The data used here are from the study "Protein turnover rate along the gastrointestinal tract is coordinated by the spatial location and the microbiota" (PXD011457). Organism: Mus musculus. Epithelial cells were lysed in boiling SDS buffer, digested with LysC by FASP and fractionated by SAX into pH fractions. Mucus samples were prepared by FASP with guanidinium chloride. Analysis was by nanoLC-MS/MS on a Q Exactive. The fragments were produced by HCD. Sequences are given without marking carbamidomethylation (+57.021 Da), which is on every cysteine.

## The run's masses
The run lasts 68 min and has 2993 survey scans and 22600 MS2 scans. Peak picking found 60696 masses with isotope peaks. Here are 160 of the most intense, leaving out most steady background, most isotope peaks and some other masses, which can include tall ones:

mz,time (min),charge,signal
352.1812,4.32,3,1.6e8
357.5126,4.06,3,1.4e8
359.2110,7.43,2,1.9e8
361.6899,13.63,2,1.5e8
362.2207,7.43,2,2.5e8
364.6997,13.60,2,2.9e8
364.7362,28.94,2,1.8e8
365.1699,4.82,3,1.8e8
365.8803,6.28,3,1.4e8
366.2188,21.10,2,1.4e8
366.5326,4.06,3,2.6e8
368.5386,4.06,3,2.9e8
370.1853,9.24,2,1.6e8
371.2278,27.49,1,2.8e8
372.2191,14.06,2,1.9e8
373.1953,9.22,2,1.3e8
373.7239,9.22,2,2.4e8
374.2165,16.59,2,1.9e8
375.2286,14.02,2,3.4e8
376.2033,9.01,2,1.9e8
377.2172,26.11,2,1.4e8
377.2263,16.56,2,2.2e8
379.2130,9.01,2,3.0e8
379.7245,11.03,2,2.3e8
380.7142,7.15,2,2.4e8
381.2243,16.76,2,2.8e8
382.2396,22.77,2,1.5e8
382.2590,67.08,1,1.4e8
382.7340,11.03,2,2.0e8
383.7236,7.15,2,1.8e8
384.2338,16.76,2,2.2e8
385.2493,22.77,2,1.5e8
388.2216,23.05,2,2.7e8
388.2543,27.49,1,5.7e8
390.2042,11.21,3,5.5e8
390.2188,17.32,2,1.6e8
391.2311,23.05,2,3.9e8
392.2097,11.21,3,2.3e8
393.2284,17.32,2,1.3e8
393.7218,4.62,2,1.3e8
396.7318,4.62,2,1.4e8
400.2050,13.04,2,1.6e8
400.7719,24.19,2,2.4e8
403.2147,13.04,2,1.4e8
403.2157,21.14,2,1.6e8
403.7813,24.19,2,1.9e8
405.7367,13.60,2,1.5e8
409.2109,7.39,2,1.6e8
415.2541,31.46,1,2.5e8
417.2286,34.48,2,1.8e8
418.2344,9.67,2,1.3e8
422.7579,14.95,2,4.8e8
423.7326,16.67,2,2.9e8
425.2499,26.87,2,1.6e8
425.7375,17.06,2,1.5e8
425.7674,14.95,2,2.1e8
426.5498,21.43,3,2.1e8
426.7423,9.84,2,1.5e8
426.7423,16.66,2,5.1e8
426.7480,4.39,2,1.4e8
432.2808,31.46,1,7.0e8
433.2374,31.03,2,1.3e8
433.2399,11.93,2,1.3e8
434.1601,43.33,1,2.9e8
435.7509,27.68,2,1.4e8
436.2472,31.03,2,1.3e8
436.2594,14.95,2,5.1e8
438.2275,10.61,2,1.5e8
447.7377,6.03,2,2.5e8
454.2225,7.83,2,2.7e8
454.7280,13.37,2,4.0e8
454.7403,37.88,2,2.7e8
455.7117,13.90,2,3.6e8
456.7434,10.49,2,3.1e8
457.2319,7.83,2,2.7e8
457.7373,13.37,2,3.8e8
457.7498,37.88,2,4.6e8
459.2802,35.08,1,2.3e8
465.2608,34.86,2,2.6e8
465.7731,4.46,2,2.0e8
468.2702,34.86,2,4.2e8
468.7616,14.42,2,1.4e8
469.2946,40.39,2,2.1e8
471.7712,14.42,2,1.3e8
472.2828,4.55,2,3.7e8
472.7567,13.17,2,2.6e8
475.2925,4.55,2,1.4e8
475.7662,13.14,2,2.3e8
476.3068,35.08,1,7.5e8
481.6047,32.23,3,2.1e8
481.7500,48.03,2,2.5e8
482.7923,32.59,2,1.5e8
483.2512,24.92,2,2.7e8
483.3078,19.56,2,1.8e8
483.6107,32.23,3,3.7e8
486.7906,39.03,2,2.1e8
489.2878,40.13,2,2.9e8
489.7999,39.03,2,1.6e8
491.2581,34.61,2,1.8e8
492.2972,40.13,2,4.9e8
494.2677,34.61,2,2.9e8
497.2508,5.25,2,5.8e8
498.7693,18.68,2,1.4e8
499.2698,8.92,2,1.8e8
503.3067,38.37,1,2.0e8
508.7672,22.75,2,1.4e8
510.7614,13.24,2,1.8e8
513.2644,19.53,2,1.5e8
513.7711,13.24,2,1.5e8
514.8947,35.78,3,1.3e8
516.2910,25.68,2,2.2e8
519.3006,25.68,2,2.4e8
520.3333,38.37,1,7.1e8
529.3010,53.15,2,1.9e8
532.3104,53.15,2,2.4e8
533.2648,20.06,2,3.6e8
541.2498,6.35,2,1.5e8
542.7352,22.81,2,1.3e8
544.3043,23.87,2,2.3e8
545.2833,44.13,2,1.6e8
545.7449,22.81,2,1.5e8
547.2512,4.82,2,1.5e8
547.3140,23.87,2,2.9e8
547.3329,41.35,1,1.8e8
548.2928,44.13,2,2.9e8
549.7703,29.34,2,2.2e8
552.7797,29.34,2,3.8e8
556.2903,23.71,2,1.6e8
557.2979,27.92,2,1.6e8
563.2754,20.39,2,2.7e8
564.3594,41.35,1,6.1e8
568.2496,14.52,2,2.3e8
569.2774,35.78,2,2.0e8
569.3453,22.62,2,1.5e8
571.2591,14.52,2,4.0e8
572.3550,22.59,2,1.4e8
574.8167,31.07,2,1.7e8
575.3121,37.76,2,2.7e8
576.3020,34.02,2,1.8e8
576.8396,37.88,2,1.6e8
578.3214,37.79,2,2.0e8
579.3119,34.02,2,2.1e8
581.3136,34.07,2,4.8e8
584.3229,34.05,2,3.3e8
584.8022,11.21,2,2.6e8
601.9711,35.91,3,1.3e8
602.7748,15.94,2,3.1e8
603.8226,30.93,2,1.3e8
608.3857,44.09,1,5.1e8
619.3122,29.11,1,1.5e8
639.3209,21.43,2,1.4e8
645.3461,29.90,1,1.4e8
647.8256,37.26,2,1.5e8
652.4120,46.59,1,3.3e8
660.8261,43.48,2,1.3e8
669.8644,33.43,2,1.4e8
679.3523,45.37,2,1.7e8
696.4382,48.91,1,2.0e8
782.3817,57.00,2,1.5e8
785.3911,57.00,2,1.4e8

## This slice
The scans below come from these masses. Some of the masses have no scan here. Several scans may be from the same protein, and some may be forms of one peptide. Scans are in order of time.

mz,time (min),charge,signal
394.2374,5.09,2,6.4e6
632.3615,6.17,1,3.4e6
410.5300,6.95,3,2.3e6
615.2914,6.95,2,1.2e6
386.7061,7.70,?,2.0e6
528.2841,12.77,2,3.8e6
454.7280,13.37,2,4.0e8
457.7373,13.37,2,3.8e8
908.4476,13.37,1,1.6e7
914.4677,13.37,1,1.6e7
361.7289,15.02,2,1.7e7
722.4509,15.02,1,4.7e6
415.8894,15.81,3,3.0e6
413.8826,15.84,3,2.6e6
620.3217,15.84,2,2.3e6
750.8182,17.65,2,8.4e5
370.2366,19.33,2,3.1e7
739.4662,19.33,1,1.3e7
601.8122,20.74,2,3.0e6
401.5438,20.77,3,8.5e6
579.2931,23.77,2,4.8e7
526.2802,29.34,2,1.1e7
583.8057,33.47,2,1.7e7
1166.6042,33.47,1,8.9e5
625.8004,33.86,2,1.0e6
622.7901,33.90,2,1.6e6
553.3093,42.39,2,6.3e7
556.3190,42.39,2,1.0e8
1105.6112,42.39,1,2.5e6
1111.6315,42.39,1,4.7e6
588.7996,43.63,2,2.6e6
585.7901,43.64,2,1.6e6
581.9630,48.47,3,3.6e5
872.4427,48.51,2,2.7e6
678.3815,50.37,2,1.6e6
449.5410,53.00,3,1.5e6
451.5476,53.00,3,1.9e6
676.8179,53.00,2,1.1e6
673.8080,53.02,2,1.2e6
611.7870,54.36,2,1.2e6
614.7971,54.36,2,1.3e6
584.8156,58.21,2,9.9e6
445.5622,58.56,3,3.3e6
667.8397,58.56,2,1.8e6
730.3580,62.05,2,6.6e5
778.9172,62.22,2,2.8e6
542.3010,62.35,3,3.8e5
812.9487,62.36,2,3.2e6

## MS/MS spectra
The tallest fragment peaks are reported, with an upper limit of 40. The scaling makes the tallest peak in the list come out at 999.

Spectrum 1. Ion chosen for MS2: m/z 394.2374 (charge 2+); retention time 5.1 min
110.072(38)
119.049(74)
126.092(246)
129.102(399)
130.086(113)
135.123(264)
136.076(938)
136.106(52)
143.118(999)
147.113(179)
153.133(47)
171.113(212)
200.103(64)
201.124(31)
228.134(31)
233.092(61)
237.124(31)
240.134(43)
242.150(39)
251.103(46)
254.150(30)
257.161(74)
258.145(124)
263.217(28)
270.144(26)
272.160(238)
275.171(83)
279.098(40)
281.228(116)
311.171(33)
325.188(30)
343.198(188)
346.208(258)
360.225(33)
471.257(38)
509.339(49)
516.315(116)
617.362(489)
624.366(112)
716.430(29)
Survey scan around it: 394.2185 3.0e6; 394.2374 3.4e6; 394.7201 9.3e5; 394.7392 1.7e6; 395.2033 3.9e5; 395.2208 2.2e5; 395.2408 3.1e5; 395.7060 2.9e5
Matched peaks: 147.113: y1, 516.315: y4, 617.362: y5, 716.430: y6, 171.113: b2, 272.160: b3, 129.102: y1-H2O, 130.086: y1-NH3, 254.150: b3-H2O, 143.118: a2, 471.257: int TQQI
Candidate sequences:
- AVTQQIK - 75%
- AVTQIQK - 10%
Two adjacent residues could be the other way round.

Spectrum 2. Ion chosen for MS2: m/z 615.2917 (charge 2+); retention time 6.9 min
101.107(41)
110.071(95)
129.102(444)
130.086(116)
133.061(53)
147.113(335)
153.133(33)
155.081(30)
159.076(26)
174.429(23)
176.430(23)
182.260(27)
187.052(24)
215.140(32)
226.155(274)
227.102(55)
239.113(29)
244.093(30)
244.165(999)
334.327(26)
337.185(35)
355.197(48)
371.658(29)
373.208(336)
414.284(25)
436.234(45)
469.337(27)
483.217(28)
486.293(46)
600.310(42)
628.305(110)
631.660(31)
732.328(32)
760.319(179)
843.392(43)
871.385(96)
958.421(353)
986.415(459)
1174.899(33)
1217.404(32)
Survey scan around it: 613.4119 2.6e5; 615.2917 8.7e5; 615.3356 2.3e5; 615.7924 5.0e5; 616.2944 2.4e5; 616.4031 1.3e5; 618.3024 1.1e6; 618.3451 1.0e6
Matched peaks: 147.113: y1, 244.165: y2, 373.208: y3, 436.234: y8++, 244.093: b2, 760.319: b7, 986.415: b9, 129.102: y1-H2O, 130.086: y1-NH3, 226.155: y2-H2O, 355.197: y3-H2O, 371.658: b7-H2O++, 732.328: a7, 958.421: a9, 159.076: int SA, 227.102: int PE, 101.107: imm(K)
Candidate sequences:
- DQDSRSAPEPK - 95%

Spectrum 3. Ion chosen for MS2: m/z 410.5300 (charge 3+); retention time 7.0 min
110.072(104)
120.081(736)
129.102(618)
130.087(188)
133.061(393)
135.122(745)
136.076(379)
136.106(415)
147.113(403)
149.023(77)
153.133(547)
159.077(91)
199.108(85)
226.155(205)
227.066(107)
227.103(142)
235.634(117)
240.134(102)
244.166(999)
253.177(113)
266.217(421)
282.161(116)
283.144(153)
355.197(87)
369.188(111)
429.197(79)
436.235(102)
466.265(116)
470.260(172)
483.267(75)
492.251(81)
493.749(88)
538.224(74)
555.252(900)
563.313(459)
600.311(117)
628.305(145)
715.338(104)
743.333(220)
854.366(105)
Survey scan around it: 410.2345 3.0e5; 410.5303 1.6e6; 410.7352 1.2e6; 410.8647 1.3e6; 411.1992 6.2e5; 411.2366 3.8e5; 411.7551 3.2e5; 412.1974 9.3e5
Same neutral mass as scan 2, in a different charge state and at about the same time. Shared peaks include that scan's y1, y2 and y8++.
Matched peaks: 147.113: y1, 244.166: y2, 470.260: y4, 235.634: y4++, 436.235: y8++, 493.749: y9++, 129.102: y1-H2O, 130.087: y1-NH3, 226.155: y2-H2O, 355.197: y3-H2O, 227.066: b2-NH3
Candidate sequences:
- DQDSRSAPEPK - 99%

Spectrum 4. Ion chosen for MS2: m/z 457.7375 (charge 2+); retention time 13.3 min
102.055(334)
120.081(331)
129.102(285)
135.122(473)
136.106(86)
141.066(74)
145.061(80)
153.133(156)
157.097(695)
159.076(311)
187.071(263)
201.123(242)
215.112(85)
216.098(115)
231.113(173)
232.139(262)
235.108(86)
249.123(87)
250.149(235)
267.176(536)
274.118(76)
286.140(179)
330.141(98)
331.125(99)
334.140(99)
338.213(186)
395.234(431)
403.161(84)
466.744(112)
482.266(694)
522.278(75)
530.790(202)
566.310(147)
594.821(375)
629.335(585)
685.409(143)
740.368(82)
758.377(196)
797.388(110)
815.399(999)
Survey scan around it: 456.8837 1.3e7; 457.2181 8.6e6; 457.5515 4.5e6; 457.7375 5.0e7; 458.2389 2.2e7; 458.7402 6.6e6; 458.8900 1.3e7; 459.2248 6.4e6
Matched peaks: 153.133: y1, 267.176: y2, 338.213: y3, 395.234: y4, 482.266: y5, 629.335: y6, 758.377: y7, 815.399: y8, 157.097: b2, 286.140: b3, 135.122: y1-H2O, 136.106: y1-NH3, 250.149: y2-NH3, 740.368: y7-H2O, 797.388: y8-H2O, 129.102: a2, 145.061: int SG, 159.076: int GE-CO, 187.071: int GE, 216.098: int SGA, 235.108: int FS, 330.141: int SGAN, 334.140: int GEF, 102.055: imm(E), 120.081: imm(F)
Candidate sequences:
- VGEFSGANK(+6) - 99%

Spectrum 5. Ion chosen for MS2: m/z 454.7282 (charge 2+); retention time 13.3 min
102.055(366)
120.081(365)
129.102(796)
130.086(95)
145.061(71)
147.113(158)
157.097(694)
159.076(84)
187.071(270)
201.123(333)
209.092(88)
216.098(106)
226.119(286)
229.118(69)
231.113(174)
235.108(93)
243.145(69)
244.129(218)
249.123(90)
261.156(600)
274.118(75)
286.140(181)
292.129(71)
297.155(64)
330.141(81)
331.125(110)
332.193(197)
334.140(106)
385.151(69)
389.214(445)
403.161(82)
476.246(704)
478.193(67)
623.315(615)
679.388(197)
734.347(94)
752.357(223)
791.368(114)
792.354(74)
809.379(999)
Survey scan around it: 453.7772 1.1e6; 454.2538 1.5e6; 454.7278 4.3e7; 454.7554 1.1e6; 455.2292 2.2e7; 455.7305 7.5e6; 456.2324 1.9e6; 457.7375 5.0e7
Against scan 4, this peptide measures about 6.02 Da lighter. The peaks in common include scan 4's b2 and b3. Shifted by that mass: scan 4's y1 to 147.113, y2 to 261.156, y3 to 332.193, y4 to 389.214, y5 to 476.246.
Matched peaks: 147.113: y1, 261.156: y2, 332.193: y3, 389.214: y4, 476.246: y5, 623.315: y6, 752.357: y7, 809.379: y8, 157.097: b2, 286.140: b3, 130.086: y1-NH3, 243.145: y2-H2O, 244.129: y2-NH3, 734.347: y7-H2O, 791.368: y8-H2O, 792.354: y8-NH3, 129.102: a2, 145.061: int SG, 159.076: int GE-CO, 187.071: int GE, 216.098: int SGA, 235.108: int FS, 274.118: int FSG-H2O, 292.129: int FSG, 330.141: int SGAN, 334.140: int GEF, 102.055: imm(E), 120.081: imm(F)
Candidate sequences:
- VGEFSGANK - 99%

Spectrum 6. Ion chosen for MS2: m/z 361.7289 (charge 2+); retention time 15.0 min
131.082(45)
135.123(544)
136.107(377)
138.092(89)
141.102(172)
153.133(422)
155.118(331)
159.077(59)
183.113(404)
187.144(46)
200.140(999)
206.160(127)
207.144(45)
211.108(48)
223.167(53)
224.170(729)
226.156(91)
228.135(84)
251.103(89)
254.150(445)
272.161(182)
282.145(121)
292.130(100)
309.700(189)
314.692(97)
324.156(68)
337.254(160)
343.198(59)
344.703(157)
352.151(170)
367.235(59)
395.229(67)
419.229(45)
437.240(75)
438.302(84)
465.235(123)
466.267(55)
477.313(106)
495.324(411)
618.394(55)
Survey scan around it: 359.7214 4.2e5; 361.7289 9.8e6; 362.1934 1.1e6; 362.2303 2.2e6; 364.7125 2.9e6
Matched peaks: 153.133: y1, 224.170: y2, 337.254: y3, 438.302: y4, 495.324: y5, 228.135: b2, 135.123: y1-H2O, 136.107: y1-NH3, 206.160: y2-H2O, 207.144: y2-NH3, 477.313: y5-H2O, 211.108: b2-NH3, 200.140: a2, 131.082: int GT-CO, 159.077: int GT, 254.150: int LGT-H2O, 272.161: int LGT, 343.198: int GTIA
Candidate sequences:
- NLGTIAK(+6) - 99%

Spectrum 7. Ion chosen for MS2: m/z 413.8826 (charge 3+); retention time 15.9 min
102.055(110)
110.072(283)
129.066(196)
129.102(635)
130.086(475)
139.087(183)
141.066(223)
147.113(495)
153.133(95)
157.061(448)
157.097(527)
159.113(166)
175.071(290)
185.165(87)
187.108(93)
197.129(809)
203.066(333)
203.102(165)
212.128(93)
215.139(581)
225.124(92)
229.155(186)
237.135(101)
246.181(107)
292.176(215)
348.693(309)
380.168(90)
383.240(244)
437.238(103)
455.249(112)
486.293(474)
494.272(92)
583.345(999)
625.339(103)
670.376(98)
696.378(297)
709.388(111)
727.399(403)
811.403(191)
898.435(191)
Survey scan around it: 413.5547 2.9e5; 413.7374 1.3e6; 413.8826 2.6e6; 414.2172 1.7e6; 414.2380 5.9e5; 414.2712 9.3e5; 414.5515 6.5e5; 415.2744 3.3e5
Matched peaks: 147.113: y1, 246.181: y2, 383.240: y3, 625.339: y5, 696.378: y6, 348.693: y6++, 811.403: y7, 898.435: y8, 129.102: y1-H2O, 130.086: y1-NH3, 229.155: y2-NH3, 494.272: y4-NH3, 225.124: b2-H2O, 102.055: a1, 215.139: a2, 380.168: int NQH, 110.072: imm(H)
Candidate sequences:
- ELVSDANQHVK - 99%

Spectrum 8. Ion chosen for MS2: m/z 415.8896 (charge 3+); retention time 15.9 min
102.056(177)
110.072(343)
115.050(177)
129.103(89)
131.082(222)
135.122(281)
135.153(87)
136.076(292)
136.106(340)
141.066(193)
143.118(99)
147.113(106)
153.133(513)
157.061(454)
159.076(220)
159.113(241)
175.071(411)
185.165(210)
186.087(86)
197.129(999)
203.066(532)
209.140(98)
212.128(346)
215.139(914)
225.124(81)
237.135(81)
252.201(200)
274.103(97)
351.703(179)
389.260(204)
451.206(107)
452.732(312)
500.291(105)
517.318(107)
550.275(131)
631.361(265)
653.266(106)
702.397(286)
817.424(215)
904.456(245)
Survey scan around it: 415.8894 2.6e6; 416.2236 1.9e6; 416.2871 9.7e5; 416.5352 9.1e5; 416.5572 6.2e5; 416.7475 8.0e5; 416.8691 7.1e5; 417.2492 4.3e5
Compared with scan 7, this peptide measures about 6.02 Da heavier. Shifted by that mass: that scan's y1 to 153.133, y2 to 252.201, y3 to 389.260, y5 to 631.361, y6 to 702.397.
Matched peaks: 153.133: y1, 252.201: y2, 389.260: y3, 517.318: y4, 631.361: y5, 702.397: y6, 351.703: y6++, 817.424: y7, 904.456: y8, 452.732: y8++, 135.122: y1-H2O, 136.106: y1-NH3, 500.291: y4-NH3, 225.124: b2-H2O, 102.056: a1, 215.139: a2, 175.071: int SD-CO, 186.087: int AN, 203.066: int SD, 209.140: int HV-CO, 237.135: int HV, 274.103: int SDA, 451.206: int ANQH, 110.072: imm(H)
Candidate sequences:
- ELVSDANQHVK(+6) - 99%

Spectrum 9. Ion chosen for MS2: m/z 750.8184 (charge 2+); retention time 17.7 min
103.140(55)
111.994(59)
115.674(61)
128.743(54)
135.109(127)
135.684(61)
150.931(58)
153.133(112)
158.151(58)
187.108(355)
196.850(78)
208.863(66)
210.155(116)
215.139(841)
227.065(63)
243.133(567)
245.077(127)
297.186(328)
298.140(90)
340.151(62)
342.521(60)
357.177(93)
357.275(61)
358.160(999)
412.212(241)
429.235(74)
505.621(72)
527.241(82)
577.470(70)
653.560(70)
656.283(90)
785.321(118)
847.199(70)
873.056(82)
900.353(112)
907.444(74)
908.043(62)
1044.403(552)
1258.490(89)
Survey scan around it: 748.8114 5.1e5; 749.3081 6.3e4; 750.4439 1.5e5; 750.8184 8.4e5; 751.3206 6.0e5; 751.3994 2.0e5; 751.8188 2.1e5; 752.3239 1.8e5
Matched peaks: 153.133: y1, 210.155: y2, 297.186: y3, 412.212: y4, 527.241: y5, 656.283: y6, 785.321: y7, 900.353: y8, 1044.403: y10, 1258.490: y12, 243.133: b2, 358.160: b3, 340.151: b3-H2O, 215.139: a2, 227.065: int ED-H2O, 245.077: int ED
Candidate sequences:
- IEDVGSDEEDDSGK(+6) - 99%

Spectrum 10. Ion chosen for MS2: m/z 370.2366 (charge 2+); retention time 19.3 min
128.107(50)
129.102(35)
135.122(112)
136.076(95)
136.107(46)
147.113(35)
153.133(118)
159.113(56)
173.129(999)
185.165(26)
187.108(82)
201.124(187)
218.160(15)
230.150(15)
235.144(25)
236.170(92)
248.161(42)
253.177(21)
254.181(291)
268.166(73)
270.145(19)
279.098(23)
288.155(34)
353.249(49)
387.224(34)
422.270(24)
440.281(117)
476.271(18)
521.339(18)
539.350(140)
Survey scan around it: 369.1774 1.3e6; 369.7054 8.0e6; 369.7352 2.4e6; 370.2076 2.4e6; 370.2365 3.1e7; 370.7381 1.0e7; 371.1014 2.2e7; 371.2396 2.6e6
Matched peaks: 153.133: y1, 254.181: y2, 353.249: y3, 440.281: y4, 539.350: y5, 201.124: b2, 387.224: b4, 135.122: y1-H2O, 136.107: y1-NH3, 236.170: y2-H2O, 422.270: y4-H2O, 521.339: y5-H2O, 173.129: a2, 159.113: int VS-CO, 187.108: int VS, 270.145: int SVT-H2O, 288.155: int SVT
Candidate sequences:
- SLVSVTK(+6) - 99%

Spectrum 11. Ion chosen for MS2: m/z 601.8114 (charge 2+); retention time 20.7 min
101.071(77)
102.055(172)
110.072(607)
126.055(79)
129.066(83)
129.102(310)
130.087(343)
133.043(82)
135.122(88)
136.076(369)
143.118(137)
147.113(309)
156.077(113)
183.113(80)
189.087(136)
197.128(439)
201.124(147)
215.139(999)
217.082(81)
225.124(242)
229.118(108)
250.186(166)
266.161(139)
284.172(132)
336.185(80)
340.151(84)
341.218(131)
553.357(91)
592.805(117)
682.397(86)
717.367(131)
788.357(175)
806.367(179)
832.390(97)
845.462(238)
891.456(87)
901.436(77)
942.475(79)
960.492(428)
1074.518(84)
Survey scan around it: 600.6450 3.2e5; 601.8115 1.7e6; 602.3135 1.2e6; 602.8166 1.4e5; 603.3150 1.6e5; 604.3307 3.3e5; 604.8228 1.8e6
Matched peaks: 147.113: y1, 284.172: y2, 553.357: y4, 682.397: y5, 845.462: y6, 960.492: y7, 806.367: b6, 129.102: y1-H2O, 130.087: y1-NH3, 266.161: y2-H2O, 942.475: y7-H2O, 225.124: b2-H2O, 340.151: b3-H2O, 788.357: b6-H2O, 901.436: b7-H2O, 102.055: a1, 215.139: a2, 592.805: p-H2O++, 201.124: int LD-CO, 229.118: int LD, 110.072: imm(H), 136.076: imm(Y)
Candidate sequences:
- ELDYERIHK - 99%

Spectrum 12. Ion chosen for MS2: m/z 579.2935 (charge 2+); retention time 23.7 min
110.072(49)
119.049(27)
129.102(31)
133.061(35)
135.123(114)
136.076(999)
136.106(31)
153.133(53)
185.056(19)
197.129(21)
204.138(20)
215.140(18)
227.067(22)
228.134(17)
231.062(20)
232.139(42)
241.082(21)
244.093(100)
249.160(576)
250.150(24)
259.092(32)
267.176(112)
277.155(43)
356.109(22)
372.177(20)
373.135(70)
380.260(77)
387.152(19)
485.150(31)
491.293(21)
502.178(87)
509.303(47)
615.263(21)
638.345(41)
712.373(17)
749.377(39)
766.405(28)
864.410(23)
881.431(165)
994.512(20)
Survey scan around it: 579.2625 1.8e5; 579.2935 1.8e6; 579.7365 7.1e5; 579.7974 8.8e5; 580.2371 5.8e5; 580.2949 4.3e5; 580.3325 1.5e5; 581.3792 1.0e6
Matched peaks: 153.133: y1, 267.176: y2, 380.260: y3, 509.303: y4, 638.345: y5, 766.405: y6, 881.431: y7, 994.512: y8, 277.155: b2, 135.123: y1-H2O, 136.106: y1-NH3, 250.150: y2-NH3, 491.293: y4-H2O, 749.377: y6-NH3, 864.410: y7-NH3, 249.160: a2, 228.134: int LN, 241.082: int EE-H2O, 244.093: int DQ, 259.092: int EE, 372.177: int EEL, 373.135: int DQE, 387.152: int QEE, 502.178: int DQEE, 136.076: imm(Y)
Candidate sequences:
- YIDQEELNK(+6) - 99%

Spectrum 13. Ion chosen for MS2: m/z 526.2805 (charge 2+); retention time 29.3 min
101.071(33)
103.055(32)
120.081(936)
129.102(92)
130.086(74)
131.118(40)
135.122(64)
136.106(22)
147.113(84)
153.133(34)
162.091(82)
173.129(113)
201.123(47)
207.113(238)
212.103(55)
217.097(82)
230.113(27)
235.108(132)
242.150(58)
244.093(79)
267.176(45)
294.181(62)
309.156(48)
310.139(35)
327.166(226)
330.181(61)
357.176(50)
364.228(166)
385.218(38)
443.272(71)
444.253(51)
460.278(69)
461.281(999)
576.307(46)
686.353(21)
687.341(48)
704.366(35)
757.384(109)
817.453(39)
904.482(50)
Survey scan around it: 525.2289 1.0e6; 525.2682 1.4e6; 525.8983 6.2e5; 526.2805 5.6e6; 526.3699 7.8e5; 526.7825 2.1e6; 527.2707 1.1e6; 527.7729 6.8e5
Matched peaks: 153.133: y1, 267.176: y2, 364.228: y3, 461.281: y4, 576.307: y5, 704.366: y6, 817.453: y7, 904.482: y8, 235.108: b2, 135.122: y1-H2O, 136.106: y1-NH3, 443.272: y4-H2O, 444.253: y4-NH3, 686.353: y6-H2O, 687.341: y6-NH3, 217.097: b2-H2O, 330.181: b3-H2O, 207.113: a2, 173.129: int SL-CO, 201.123: int SL, 212.103: int PN, 242.150: int LQ, 244.093: int QD, 309.156: int PPN, 310.139: int DPP, 357.176: int LQD, 101.071: imm(Q), 120.081: imm(F)
Candidate sequences:
- FSLQDPPNK(+6) - 99%

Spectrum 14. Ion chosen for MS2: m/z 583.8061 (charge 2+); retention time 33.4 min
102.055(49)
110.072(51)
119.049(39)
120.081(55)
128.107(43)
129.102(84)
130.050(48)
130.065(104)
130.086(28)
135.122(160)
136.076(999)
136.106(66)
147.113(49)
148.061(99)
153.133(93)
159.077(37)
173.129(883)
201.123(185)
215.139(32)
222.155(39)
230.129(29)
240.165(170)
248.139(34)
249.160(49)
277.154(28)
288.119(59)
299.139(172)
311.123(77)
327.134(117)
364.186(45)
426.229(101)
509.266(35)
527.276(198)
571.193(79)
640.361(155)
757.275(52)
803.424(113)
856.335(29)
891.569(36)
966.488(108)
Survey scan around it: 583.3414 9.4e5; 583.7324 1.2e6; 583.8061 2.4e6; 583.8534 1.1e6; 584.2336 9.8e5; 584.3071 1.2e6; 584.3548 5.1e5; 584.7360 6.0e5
Matched peaks: 153.133: y1, 240.165: y2, 426.229: y4, 527.276: y5, 640.361: y6, 803.424: y7, 966.488: y8, 201.123: b2, 364.186: b3, 135.122: y1-H2O, 136.106: y1-NH3, 222.155: y2-H2O, 509.266: y5-H2O, 173.129: a2, 159.077: int TG, 215.139: int IT, 249.160: int IY-CO, 277.154: int IY, 288.119: int TGE, 299.139: int YY-CO, 327.134: int YY, 102.055: imm(E), 136.076: imm(Y)
Candidate sequences:
- SIYYITGESK(+6) - 99%

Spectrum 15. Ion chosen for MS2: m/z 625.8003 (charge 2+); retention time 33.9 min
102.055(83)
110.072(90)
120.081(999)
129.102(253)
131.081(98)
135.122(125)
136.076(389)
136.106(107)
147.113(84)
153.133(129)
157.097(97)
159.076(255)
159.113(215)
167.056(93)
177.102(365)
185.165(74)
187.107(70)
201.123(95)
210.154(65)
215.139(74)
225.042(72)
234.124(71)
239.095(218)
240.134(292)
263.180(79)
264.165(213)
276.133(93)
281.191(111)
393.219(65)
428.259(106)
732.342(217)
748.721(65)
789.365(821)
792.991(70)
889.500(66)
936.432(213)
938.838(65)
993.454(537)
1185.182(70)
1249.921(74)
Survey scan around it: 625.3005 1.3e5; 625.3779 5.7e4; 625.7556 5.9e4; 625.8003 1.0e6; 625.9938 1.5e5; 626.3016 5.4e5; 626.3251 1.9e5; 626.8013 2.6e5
Matched peaks: 153.133: y1, 281.191: y2, 428.259: y3, 732.342: y6, 789.365: y7, 936.432: y8, 993.454: y9, 159.076: b2, 135.122: y1-H2O, 136.106: y1-NH3, 263.180: y2-H2O, 264.165: y2-NH3, 240.134: b3-H2O, 131.081: a2, 129.102: int VG-CO, 157.097: int VG, 159.113: int SV-CO, 187.107: int SV, 276.133: int FQ, 120.081: imm(F)
Candidate sequences:
- ASVGFGGSCFQK(+6) - 99%

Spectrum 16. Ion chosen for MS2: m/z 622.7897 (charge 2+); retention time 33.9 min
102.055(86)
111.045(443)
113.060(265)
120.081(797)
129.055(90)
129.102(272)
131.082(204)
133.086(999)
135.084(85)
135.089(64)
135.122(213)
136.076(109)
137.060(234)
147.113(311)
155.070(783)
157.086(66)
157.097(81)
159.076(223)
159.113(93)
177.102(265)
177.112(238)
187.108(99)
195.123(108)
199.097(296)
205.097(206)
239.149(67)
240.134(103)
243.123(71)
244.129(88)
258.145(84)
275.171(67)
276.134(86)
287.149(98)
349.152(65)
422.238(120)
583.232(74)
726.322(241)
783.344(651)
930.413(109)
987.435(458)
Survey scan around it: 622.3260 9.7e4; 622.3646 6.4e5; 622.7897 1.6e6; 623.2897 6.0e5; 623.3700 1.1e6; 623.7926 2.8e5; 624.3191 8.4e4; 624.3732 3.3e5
Relative to scan 15, the neutral mass is about 6.02 Da lighter. Recurring here: that scan's b2. Moved by the same mass: scan 15's y1 to 147.113, y2 to 275.171, y3 to 422.238, y6 to 726.322, y7 to 783.344.
Matched peaks: 147.113: y1, 275.171: y2, 422.238: y3, 726.322: y6, 783.344: y7, 930.413: y8, 987.435: y9, 159.076: b2, 258.145: b3, 129.102: y1-H2O, 240.134: b3-H2O, 131.082: a2, 244.129: int SVG, 349.152: int FGGS, 120.081: imm(F)
Candidate sequences:
- ASVGFGGSCFQK - 99%

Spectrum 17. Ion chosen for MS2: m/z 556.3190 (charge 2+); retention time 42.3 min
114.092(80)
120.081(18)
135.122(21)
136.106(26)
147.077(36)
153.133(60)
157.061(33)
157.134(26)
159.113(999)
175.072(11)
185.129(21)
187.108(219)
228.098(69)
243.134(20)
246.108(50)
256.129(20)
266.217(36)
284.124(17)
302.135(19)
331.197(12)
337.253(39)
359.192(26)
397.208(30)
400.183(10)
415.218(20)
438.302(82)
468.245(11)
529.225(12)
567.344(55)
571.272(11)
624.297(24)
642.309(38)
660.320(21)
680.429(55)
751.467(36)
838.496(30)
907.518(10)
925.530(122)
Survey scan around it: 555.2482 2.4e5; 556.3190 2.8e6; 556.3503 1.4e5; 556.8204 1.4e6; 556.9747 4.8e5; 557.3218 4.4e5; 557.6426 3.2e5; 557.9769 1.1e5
Matched peaks: 153.133: y1, 266.217: y2, 337.253: y3, 438.302: y4, 567.344: y5, 680.429: y6, 751.467: y7, 838.496: y8, 925.530: y9, 187.108: b2, 135.122: y1-H2O, 136.106: y1-NH3, 907.518: y9-H2O, 256.129: b3-H2O, 159.113: a2, 147.077: int SS-CO, 157.061: int SS-H2O, 157.134: int AI-CO, 175.072: int SS, 185.129: int AI, 228.098: int SSA-H2O, 243.134: int IE, 246.108: int SSA, 284.124: int ETA-H2O, 302.135: int ETA, 359.192: int SSAI, 415.218: int AIET
Candidate sequences:
- SVSSAIETAIK(+6) - 99%

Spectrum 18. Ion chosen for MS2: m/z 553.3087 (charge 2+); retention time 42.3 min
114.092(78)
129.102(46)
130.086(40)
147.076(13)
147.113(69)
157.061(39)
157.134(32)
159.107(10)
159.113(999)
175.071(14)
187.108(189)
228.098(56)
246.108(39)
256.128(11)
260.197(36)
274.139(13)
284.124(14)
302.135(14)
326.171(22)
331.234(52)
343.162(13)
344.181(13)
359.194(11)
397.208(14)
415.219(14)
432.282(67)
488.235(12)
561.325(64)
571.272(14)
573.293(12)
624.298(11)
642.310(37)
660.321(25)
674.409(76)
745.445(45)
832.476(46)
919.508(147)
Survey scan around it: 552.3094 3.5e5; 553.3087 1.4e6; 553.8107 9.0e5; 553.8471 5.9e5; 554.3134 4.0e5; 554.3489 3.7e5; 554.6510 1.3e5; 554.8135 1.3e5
Compared with scan 17, this peptide measures about 6.02 Da lighter. The peaks in common include scan 17's b2. Shifted by that mass: scan 17's y1 to 147.113, y2 to 260.197, y3 to 331.234, y4 to 432.282, y5 to 561.325.
Matched peaks: 147.113: y1, 260.197: y2, 331.234: y3, 432.282: y4, 561.325: y5, 674.409: y6, 745.445: y7, 832.476: y8, 919.508: y9, 187.108: b2, 274.139: b3, 129.102: y1-H2O, 130.086: y1-NH3, 256.128: b3-H2O, 343.162: b4-H2O, 159.113: a2, 147.076: int SS-CO, 157.061: int SS-H2O, 175.071: int SS, 228.098: int SSA-H2O, 246.108: int SSA, 284.124: int ETA-H2O, 302.135: int ETA, 326.171: int IET-H2O, 344.181: int IET, 359.194: int SSAI, 415.219: int AIET
Candidate sequences:
- SVSSAIETAIK - 99%

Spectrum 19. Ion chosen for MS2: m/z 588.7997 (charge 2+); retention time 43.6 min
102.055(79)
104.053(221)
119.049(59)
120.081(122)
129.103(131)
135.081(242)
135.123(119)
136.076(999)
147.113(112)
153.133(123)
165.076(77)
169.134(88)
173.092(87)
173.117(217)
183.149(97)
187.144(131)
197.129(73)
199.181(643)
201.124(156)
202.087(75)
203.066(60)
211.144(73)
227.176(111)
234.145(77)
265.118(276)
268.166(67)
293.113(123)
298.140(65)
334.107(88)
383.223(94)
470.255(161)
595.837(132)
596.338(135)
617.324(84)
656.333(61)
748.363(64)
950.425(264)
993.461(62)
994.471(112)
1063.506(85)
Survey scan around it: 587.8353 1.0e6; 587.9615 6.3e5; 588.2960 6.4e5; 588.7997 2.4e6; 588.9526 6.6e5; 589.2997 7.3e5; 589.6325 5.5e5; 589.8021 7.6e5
Matched peaks: 153.133: y1, 383.223: y3, 470.255: y4, 617.324: y5, 748.363: y6, 950.425: y8, 1063.506: y9, 227.176: b2, 135.123: y1-H2O, 199.181: a2, 334.107: int SDM, 102.055: imm(E), 104.053: imm(M), 120.081: imm(F)
Candidate sequences:
- ILSDMFSTEK(+6) - 99%

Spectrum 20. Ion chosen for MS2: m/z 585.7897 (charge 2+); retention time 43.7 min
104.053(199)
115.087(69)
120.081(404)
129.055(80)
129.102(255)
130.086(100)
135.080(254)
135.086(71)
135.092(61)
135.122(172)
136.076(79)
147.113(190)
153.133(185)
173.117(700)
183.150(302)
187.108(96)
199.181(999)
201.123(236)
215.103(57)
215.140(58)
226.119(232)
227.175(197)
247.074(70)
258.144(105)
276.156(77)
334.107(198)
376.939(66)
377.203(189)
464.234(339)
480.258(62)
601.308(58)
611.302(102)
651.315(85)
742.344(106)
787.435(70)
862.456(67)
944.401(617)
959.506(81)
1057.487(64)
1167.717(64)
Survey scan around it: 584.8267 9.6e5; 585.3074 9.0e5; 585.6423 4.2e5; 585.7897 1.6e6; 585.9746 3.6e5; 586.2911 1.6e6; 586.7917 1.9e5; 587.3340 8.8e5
Compared with scan 19, this peptide measures about 6.02 Da lighter. Shared peaks include that scan's b2. Shifted by that mass: scan 19's y1 to 147.113, y3 to 377.203, y4 to 464.234, y5 to 611.302, y6 to 742.344.
Matched peaks: 147.113: y1, 276.156: y2, 377.203: y3, 464.234: y4, 611.302: y5, 742.344: y6, 944.401: y8, 1057.487: y9, 227.175: b2, 129.102: y1-H2O, 130.086: y1-NH3, 258.144: y2-H2O, 199.181: a2, 201.123: int LS, 247.074: int DM, 334.107: int SDM, 104.053: imm(M), 120.081: imm(F)
Candidate sequences:
- ILSDMFSTEK - 99%

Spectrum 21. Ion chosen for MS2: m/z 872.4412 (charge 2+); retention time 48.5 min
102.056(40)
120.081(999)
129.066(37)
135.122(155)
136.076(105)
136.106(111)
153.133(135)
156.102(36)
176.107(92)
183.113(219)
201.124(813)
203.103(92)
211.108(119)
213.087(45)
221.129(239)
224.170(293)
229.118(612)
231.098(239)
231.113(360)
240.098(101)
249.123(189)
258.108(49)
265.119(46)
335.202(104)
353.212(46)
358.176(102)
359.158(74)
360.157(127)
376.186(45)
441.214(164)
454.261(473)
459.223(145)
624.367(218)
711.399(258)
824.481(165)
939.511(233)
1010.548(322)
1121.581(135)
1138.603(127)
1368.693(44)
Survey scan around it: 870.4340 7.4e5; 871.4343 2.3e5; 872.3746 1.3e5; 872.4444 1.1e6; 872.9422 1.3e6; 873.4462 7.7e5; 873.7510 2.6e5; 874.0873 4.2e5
Matched peaks: 153.133: y1, 224.170: y2, 353.212: y3, 454.261: y4, 624.367: y6, 711.399: y7, 824.481: y8, 939.511: y9, 1010.548: y10, 1138.603: y11, 1368.693: y13, 229.118: b2, 376.186: b3, 135.122: y1-H2O, 136.106: y1-NH3, 335.202: y3-H2O, 1121.581: y11-NH3, 211.108: b2-H2O, 358.176: b3-H2O, 459.223: b4-H2O, 102.056: a1, 201.124: a2, 203.103: int TE-CO, 213.087: int TE-H2O, 221.129: int FT-CO, 231.098: int TE, 231.113: int FT-H2O, 240.098: int EQ-H2O, 249.123: int FT, 258.108: int EQ, 359.158: int TEQ, 120.081: imm(F)
Candidate sequences:
- EVFTEQADLSGITEAK(+6) - 99%

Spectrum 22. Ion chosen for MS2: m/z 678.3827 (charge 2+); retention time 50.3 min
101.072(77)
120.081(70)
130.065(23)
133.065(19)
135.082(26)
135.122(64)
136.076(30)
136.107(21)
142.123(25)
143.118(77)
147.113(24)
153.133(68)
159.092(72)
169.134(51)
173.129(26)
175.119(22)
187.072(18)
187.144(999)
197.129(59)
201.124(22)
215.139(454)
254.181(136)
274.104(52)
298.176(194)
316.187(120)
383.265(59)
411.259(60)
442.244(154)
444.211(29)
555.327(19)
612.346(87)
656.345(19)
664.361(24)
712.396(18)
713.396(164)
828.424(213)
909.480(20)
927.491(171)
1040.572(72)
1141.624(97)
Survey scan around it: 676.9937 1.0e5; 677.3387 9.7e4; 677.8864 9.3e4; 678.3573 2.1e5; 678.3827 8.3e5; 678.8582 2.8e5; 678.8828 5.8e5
Matched peaks: 153.133: y1, 254.181: y2, 442.244: y4, 555.327: y5, 612.346: y6, 713.396: y7, 828.424: y8, 927.491: y9, 1040.572: y10, 1141.624: y11, 215.139: b2, 316.187: b3, 135.122: y1-H2O, 136.107: y1-NH3, 909.480: y9-H2O, 197.129: b2-H2O, 298.176: b3-H2O, 411.259: b4-H2O, 187.144: a2, 274.104: int DTG
Candidate sequences:
- TLTIVDTGIGMTK(+6) - 50%
- TLTLVDTGIGMTK(+6) - 50%
These differ only by I and L, which have the same mass.

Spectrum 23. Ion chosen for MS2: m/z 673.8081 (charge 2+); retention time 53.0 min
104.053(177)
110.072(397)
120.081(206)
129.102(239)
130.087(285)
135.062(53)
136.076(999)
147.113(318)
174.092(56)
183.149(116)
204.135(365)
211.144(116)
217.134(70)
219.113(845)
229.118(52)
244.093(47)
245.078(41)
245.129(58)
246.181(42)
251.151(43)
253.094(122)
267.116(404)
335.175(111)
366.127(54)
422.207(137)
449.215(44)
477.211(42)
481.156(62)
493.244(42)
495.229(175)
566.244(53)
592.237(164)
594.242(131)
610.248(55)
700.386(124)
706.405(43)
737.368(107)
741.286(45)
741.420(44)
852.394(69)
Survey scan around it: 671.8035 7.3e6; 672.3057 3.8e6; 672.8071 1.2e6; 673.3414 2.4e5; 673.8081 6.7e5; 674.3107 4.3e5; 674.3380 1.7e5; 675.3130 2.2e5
Matched peaks: 147.113: y1, 204.135: y2, 335.175: y3, 422.207: y4, 493.244: y5, 737.368: y7, 852.394: y8, 245.078: b2, 610.248: b5, 741.286: b6, 129.102: y1-H2O, 130.087: y1-NH3, 477.211: b4-H2O, 592.237: b5-H2O, 104.053: imm(M), 110.072: imm(H)
Candidate sequences:
- EDLHDMLASMGK - 99%

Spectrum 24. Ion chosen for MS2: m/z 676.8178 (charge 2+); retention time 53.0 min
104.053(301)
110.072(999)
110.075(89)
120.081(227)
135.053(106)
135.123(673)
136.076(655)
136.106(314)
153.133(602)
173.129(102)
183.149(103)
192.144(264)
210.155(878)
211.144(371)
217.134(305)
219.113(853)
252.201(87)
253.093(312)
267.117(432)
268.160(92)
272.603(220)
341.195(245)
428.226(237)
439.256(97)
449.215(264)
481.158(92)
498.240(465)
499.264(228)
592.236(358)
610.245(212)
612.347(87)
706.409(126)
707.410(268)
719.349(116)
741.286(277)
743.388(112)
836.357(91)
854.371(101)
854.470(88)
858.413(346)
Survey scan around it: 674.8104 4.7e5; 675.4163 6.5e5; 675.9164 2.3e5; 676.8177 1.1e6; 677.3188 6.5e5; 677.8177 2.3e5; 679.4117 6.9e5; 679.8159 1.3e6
Against scan 23, the neutral mass is about 6.02 Da heavier. The peaks in common include that scan's b5 and b6. Shifted by that mass: that scan's y1 to 153.133, y2 to 210.155, y3 to 341.195, y4 to 428.226, y5 to 499.264.
Matched peaks: 153.133: y1, 210.155: y2, 341.195: y3, 428.226: y4, 499.264: y5, 612.347: y6, 743.388: y7, 858.413: y8, 498.240: y9++, 610.245: b5, 741.286: b6, 854.371: b7, 135.123: y1-H2O, 136.106: y1-NH3, 192.144: y2-H2O, 592.236: b5-H2O, 836.357: b7-H2O, 253.093: int HD, 104.053: imm(M), 110.072: imm(H)
Candidate sequences:
- EDLHDMLASMGK(+6) - 99%

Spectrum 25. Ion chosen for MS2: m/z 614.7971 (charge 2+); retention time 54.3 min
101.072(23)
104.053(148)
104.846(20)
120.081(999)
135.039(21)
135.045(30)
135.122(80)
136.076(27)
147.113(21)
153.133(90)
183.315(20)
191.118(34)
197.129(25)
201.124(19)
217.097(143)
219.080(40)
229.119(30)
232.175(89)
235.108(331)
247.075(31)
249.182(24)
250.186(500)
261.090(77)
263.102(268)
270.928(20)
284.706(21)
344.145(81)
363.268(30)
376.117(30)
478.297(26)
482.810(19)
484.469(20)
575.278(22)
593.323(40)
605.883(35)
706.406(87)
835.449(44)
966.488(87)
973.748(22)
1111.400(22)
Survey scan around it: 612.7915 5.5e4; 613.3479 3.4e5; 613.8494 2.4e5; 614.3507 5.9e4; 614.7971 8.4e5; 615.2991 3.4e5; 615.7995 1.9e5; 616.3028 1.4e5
Matched peaks: 153.133: y1, 250.186: y2, 363.268: y3, 478.297: y4, 593.323: y5, 706.406: y6, 835.449: y7, 966.488: y8, 263.102: b2, 135.122: y1-H2O, 232.175: y2-H2O, 235.108: a2, 201.124: int LD-CO, 219.080: int DM-CO, 229.119: int LD, 247.075: int DM, 261.090: int ME, 344.145: int LDD, 376.117: int DME, 104.053: imm(M), 120.081: imm(F)
Candidate sequences:
- FDMELDDLPK(+6) - 99%

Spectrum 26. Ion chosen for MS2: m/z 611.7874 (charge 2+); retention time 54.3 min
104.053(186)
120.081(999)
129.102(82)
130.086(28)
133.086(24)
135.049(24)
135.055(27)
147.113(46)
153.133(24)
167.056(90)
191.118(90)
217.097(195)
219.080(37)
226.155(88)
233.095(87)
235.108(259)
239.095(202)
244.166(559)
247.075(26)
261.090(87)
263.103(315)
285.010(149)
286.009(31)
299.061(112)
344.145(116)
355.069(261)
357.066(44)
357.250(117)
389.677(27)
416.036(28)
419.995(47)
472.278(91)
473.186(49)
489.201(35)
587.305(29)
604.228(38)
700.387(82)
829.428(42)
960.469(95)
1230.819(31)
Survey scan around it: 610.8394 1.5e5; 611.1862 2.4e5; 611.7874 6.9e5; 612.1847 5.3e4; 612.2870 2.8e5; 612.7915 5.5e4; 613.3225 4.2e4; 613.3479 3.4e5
Relative to scan 25, the neutral mass is about 6.02 Da lighter. The peaks in common include that scan's b2. Shifted by that mass: scan 25's y1 to 147.113, y2 to 244.166, y3 to 357.250, y4 to 472.278, y5 to 587.305.
Matched peaks: 147.113: y1, 244.166: y2, 357.250: y3, 472.278: y4, 587.305: y5, 700.387: y6, 829.428: y7, 960.469: y8, 263.103: b2, 129.102: y1-H2O, 130.086: y1-NH3, 226.155: y2-H2O, 235.108: a2, 219.080: int DM-CO, 233.095: int ME-CO, 247.075: int DM, 261.090: int ME, 344.145: int LDD, 473.186: int ELDD, 489.201: int DMEL, 104.053: imm(M), 120.081: imm(F)
Candidate sequences:
- FDMELDDLPK - 99%

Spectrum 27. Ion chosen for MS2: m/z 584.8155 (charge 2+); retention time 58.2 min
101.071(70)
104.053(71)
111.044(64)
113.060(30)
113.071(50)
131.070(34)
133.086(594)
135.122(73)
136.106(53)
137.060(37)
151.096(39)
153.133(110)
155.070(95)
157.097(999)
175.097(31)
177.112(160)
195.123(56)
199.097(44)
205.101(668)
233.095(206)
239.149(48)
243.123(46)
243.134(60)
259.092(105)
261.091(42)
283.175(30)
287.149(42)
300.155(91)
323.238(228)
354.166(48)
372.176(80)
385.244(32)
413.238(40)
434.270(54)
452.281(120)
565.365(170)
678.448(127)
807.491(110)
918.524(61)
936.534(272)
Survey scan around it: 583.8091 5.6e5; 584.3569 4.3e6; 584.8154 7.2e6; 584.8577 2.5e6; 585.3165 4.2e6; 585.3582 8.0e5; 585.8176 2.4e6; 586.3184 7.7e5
Matched peaks: 153.133: y1, 323.238: y3, 452.281: y4, 565.365: y5, 678.448: y6, 807.491: y7, 936.534: y8, 233.095: b2, 135.122: y1-H2O, 136.106: y1-NH3, 434.270: y4-H2O, 918.524: y8-H2O, 205.101: a2, 243.134: int EI, 259.092: int EE, 261.091: int ME, 300.155: int LEG, 354.166: int EEI-H2O, 372.176: int EEI, 413.238: int ILEG, 104.053: imm(M)
Candidate sequences:
- TMEEILEGLK(+6) - 99%

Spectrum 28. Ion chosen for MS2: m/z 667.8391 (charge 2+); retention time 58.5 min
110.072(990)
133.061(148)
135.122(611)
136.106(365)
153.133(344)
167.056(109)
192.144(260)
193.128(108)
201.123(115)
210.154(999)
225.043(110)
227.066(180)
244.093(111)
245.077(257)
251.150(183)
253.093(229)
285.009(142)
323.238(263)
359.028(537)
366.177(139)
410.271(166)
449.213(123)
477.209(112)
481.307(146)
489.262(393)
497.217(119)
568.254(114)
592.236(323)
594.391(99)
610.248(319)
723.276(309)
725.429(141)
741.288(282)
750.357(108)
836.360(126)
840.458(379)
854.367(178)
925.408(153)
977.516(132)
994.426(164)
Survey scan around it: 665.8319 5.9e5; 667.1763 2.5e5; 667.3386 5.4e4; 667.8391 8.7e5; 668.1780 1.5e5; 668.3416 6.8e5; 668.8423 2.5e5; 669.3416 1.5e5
Matched peaks: 153.133: y1, 210.154: y2, 323.238: y3, 410.271: y4, 481.307: y5, 594.391: y6, 725.429: y7, 840.458: y8, 977.516: y9, 489.262: y9++, 245.077: b2, 610.248: b5, 741.288: b6, 854.367: b7, 925.408: b8, 135.122: y1-H2O, 136.106: y1-NH3, 192.144: y2-H2O, 193.128: y2-NH3, 227.066: b2-H2O, 477.209: b4-H2O, 592.236: b5-H2O, 723.276: b6-H2O, 836.360: b7-H2O, 994.426: b9-H2O, 201.123: int SL, 251.150: int LH, 253.093: int HD, 366.177: int DLH, 497.217: int LHDM, 110.072: imm(H)
Candidate sequences:
- EDLHDMLASLGK(+6) - 99%

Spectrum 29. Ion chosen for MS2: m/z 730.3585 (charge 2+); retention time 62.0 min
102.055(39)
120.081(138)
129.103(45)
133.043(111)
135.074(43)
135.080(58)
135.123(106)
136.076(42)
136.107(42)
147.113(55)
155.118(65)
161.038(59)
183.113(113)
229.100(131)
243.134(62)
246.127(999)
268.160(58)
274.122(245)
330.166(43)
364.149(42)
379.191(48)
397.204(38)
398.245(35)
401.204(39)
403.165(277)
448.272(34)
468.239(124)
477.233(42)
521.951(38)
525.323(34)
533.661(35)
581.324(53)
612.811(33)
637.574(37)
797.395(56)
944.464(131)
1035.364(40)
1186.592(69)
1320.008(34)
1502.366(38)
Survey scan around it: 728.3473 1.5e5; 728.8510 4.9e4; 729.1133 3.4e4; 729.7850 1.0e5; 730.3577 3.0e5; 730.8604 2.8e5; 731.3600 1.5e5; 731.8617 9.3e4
Matched peaks: 268.160: y2, 397.204: y3, 468.239: y4, 581.324: y5, 797.395: y7, 944.464: y8, 1186.592: y10, 274.122: b2, 403.165: b3, 135.123: y1-H2O, 136.107: y1-NH3, 379.191: y3-H2O, 133.043: a1, 246.127: a2, 243.134: int LE, 330.166: int SEL, 364.149: int FSE, 401.204: int SELA, 477.233: int ELFS, 102.055: imm(E), 120.081: imm(F)
Candidate sequences:
- CLELFSELAEDK(+6) - 99%

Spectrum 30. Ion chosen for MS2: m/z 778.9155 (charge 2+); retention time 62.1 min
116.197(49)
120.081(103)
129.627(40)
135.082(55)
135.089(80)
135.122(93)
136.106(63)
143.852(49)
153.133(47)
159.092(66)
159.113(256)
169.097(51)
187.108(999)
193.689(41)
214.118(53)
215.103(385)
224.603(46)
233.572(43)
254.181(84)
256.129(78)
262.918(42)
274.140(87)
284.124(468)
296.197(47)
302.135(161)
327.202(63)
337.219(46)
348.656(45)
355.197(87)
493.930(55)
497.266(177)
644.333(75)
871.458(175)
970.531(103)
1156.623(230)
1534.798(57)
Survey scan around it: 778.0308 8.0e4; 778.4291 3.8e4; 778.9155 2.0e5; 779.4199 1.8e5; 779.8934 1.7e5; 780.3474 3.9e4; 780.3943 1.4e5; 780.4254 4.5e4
Matched peaks: 153.133: y1, 254.181: y2, 497.266: y5, 644.333: y6, 871.458: y8, 970.531: y9, 1156.623: y11, 215.103: b2, 302.135: b3, 135.122: y1-H2O, 136.106: y1-NH3, 284.124: b3-H2O, 187.108: a2, 274.140: a3, 214.118: int VN, 327.202: int VNI, 120.081: imm(F)
Candidate sequences:
- DVSVSVVNIFGADTK(+6) - 99%

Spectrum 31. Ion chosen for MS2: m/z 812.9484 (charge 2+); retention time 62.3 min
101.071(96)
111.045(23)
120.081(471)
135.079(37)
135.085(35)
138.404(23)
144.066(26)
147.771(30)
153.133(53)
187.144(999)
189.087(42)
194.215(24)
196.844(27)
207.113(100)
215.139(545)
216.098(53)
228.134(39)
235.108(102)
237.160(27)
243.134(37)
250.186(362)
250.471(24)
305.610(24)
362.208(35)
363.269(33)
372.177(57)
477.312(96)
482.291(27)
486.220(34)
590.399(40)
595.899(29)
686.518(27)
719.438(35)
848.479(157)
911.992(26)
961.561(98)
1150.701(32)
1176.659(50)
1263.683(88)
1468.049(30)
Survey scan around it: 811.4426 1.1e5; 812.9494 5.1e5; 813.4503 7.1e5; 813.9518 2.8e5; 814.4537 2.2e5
Matched peaks: 153.133: y1, 250.186: y2, 363.269: y3, 477.312: y4, 590.399: y5, 719.438: y6, 848.479: y7, 961.561: y8, 1176.659: y10, 1263.683: y11, 215.139: b2, 362.208: b3, 187.144: a2, 207.113: int FS-CO, 216.098: int SQ, 228.134: int LN, 235.108: int FS, 243.134: int IE, 372.177: int IEE, 486.220: int EELN, 101.071: imm(Q), 120.081: imm(F)
Candidate sequences:
- TLFSSQIEELNLPK(+6) - 99%

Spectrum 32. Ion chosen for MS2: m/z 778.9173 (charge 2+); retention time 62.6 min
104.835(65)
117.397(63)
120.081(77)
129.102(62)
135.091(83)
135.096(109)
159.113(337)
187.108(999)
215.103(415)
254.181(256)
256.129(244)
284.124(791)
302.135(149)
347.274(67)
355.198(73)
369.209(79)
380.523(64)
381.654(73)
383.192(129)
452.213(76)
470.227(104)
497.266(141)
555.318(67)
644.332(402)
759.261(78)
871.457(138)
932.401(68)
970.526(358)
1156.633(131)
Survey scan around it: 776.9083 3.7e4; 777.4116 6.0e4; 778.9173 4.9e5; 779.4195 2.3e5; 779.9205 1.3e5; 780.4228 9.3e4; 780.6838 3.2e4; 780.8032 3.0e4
Same precursor as scan 30. The peaks in common include that scan's b2, b3, y2, y5, y6, y8, y9 and y11.
Matched peaks: 254.181: y2, 369.209: y3, 497.266: y5, 644.332: y6, 871.457: y8, 970.526: y9, 1156.633: y11, 215.103: b2, 302.135: b3, 284.124: b3-H2O, 383.192: b4-H2O, 470.227: b5-H2O, 187.108: a2, 120.081: imm(F)
Candidate sequences:
- DVSVSVVNIFGADTK(+6) - 99%

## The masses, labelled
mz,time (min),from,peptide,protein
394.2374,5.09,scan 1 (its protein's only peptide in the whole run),AVTQQIK (uncertain),"Ubr2, if the peptide is right (rests on one peptide)"
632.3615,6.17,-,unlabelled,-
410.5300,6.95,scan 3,DQDSRSAPEPK,Eif4b
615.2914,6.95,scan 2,DQDSRSAPEPK,Eif4b
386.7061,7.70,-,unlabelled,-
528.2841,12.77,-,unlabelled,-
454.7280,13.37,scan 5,VGEFSGANK,Txn
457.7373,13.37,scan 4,VGEFSGANK(+6),Txn
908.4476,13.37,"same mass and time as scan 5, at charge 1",VGEFSGANK,Txn
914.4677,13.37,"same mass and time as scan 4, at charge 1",VGEFSGANK(+6),Txn
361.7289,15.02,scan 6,NLGTIAK(+6),Hsp90ab1 (or a close relative)
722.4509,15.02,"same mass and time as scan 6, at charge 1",NLGTIAK(+6),Hsp90ab1 (or a close relative)
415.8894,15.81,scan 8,ELVSDANQHVK(+6),Ppp2r1a
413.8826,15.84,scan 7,ELVSDANQHVK,Ppp2r1a
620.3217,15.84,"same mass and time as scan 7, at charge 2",ELVSDANQHVK,Ppp2r1a
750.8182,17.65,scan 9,IEDVGSDEEDDSGK(+6),Hsp90ab1
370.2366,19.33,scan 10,SLVSVTK(+6),Hsp90ab1
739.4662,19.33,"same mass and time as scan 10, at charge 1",SLVSVTK(+6),Hsp90ab1
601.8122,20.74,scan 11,ELDYERIHK,Ugdh
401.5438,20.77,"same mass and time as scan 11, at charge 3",ELDYERIHK,Ugdh
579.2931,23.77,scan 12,YIDQEELNK(+6),Hsp90ab1 (or a close relative)
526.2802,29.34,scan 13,FSLQDPPNK(+6),Ugdh
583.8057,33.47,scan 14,SIYYITGESK(+6),Hsp90ab1
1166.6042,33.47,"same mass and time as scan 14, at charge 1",SIYYITGESK(+6),Hsp90ab1
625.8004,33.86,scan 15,ASVGFGGSCFQK(+6),Ugdh
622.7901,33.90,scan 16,ASVGFGGSCFQK,Ugdh
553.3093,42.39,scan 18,SVSSAIETAIK,Muc13
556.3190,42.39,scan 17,SVSSAIETAIK(+6),Muc13
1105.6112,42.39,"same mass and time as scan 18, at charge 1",SVSSAIETAIK,Muc13
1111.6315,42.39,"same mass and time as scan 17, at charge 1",SVSSAIETAIK(+6),Muc13
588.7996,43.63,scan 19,ILSDMFSTEK(+6),Ces1c
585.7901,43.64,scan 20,ILSDMFSTEK,Ces1c
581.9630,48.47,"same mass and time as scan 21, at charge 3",EVFTEQADLSGITEAK(+6),Serpina3k
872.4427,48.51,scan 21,EVFTEQADLSGITEAK(+6),Serpina3k
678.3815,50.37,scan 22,TLTIVDTGIGMTK(+6) (I or L uncertain),Hsp90ab1 (or a close relative)
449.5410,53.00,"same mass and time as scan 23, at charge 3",EDLHDMLASMGK,a variant or close relative of Myl12b
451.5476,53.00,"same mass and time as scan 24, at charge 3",EDLHDMLASMGK(+6),a variant or close relative of Myl12b
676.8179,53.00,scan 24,EDLHDMLASMGK(+6),a variant or close relative of Myl12b
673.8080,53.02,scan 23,EDLHDMLASMGK,a variant or close relative of Myl12b
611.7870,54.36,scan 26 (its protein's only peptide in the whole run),FDMELDDLPK,Mapk3 (or a close relative) (rests on one peptide)
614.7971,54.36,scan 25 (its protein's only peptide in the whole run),FDMELDDLPK(+6),Mapk3 (or a close relative) (rests on one peptide)
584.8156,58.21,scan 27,TMEEILEGLK(+6),Serpina3k
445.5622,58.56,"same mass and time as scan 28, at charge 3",EDLHDMLASLGK(+6),Myl12b (or a close relative)
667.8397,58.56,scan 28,EDLHDMLASLGK(+6),Myl12b (or a close relative)
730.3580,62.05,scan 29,CLELFSELAEDK(+6),Hsp90ab1
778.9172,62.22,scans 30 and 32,DVSVSVVNIFGADTK(+6),Muc13
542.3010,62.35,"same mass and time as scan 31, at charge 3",TLFSSQIEELNLPK(+6),Serpina3k
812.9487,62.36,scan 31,TLFSSQIEELNLPK(+6),Serpina3k

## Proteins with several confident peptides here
- Scans 6, 9, 10, 12, 14, 22 and 29: 7 peptides of Heat shock protein HSP 90-beta (Hsp90ab1, P11499). These scans cover residues 83-95, 101-107, 250-263, 276-284, 412-423, 482-491 and 532-538 of its 724 residues. 3 of the peptides could also come from a close relative.
- Scans 11, 13, 15 and 16: 3 peptides of UDP-glucose 6-dehydrogenase (Ugdh, O70475). These scans cover residues 268-279, 422-430 and 481-489 of its 493 residues.
- Scans 17, 18, 30 and 32: 2 peptides of Mucin-13 (Muc13, P19467). These scans cover residues 346-360 and 365-375 of its 573 residues.
- Scans 21, 27 and 31: 3 peptides of Serine (or cysteine) peptidase inhibitor, clade A, member 3K (Serpina3k, A0A0R4J0I1). These scans cover residues 94-103, 301-314 and 335-350 of its 418 residues.
- Scans 23, 24 and 28: 2 peptides of Myosin regulatory light chain 12B (Myl12b, Q3THE2) or of its close relatives.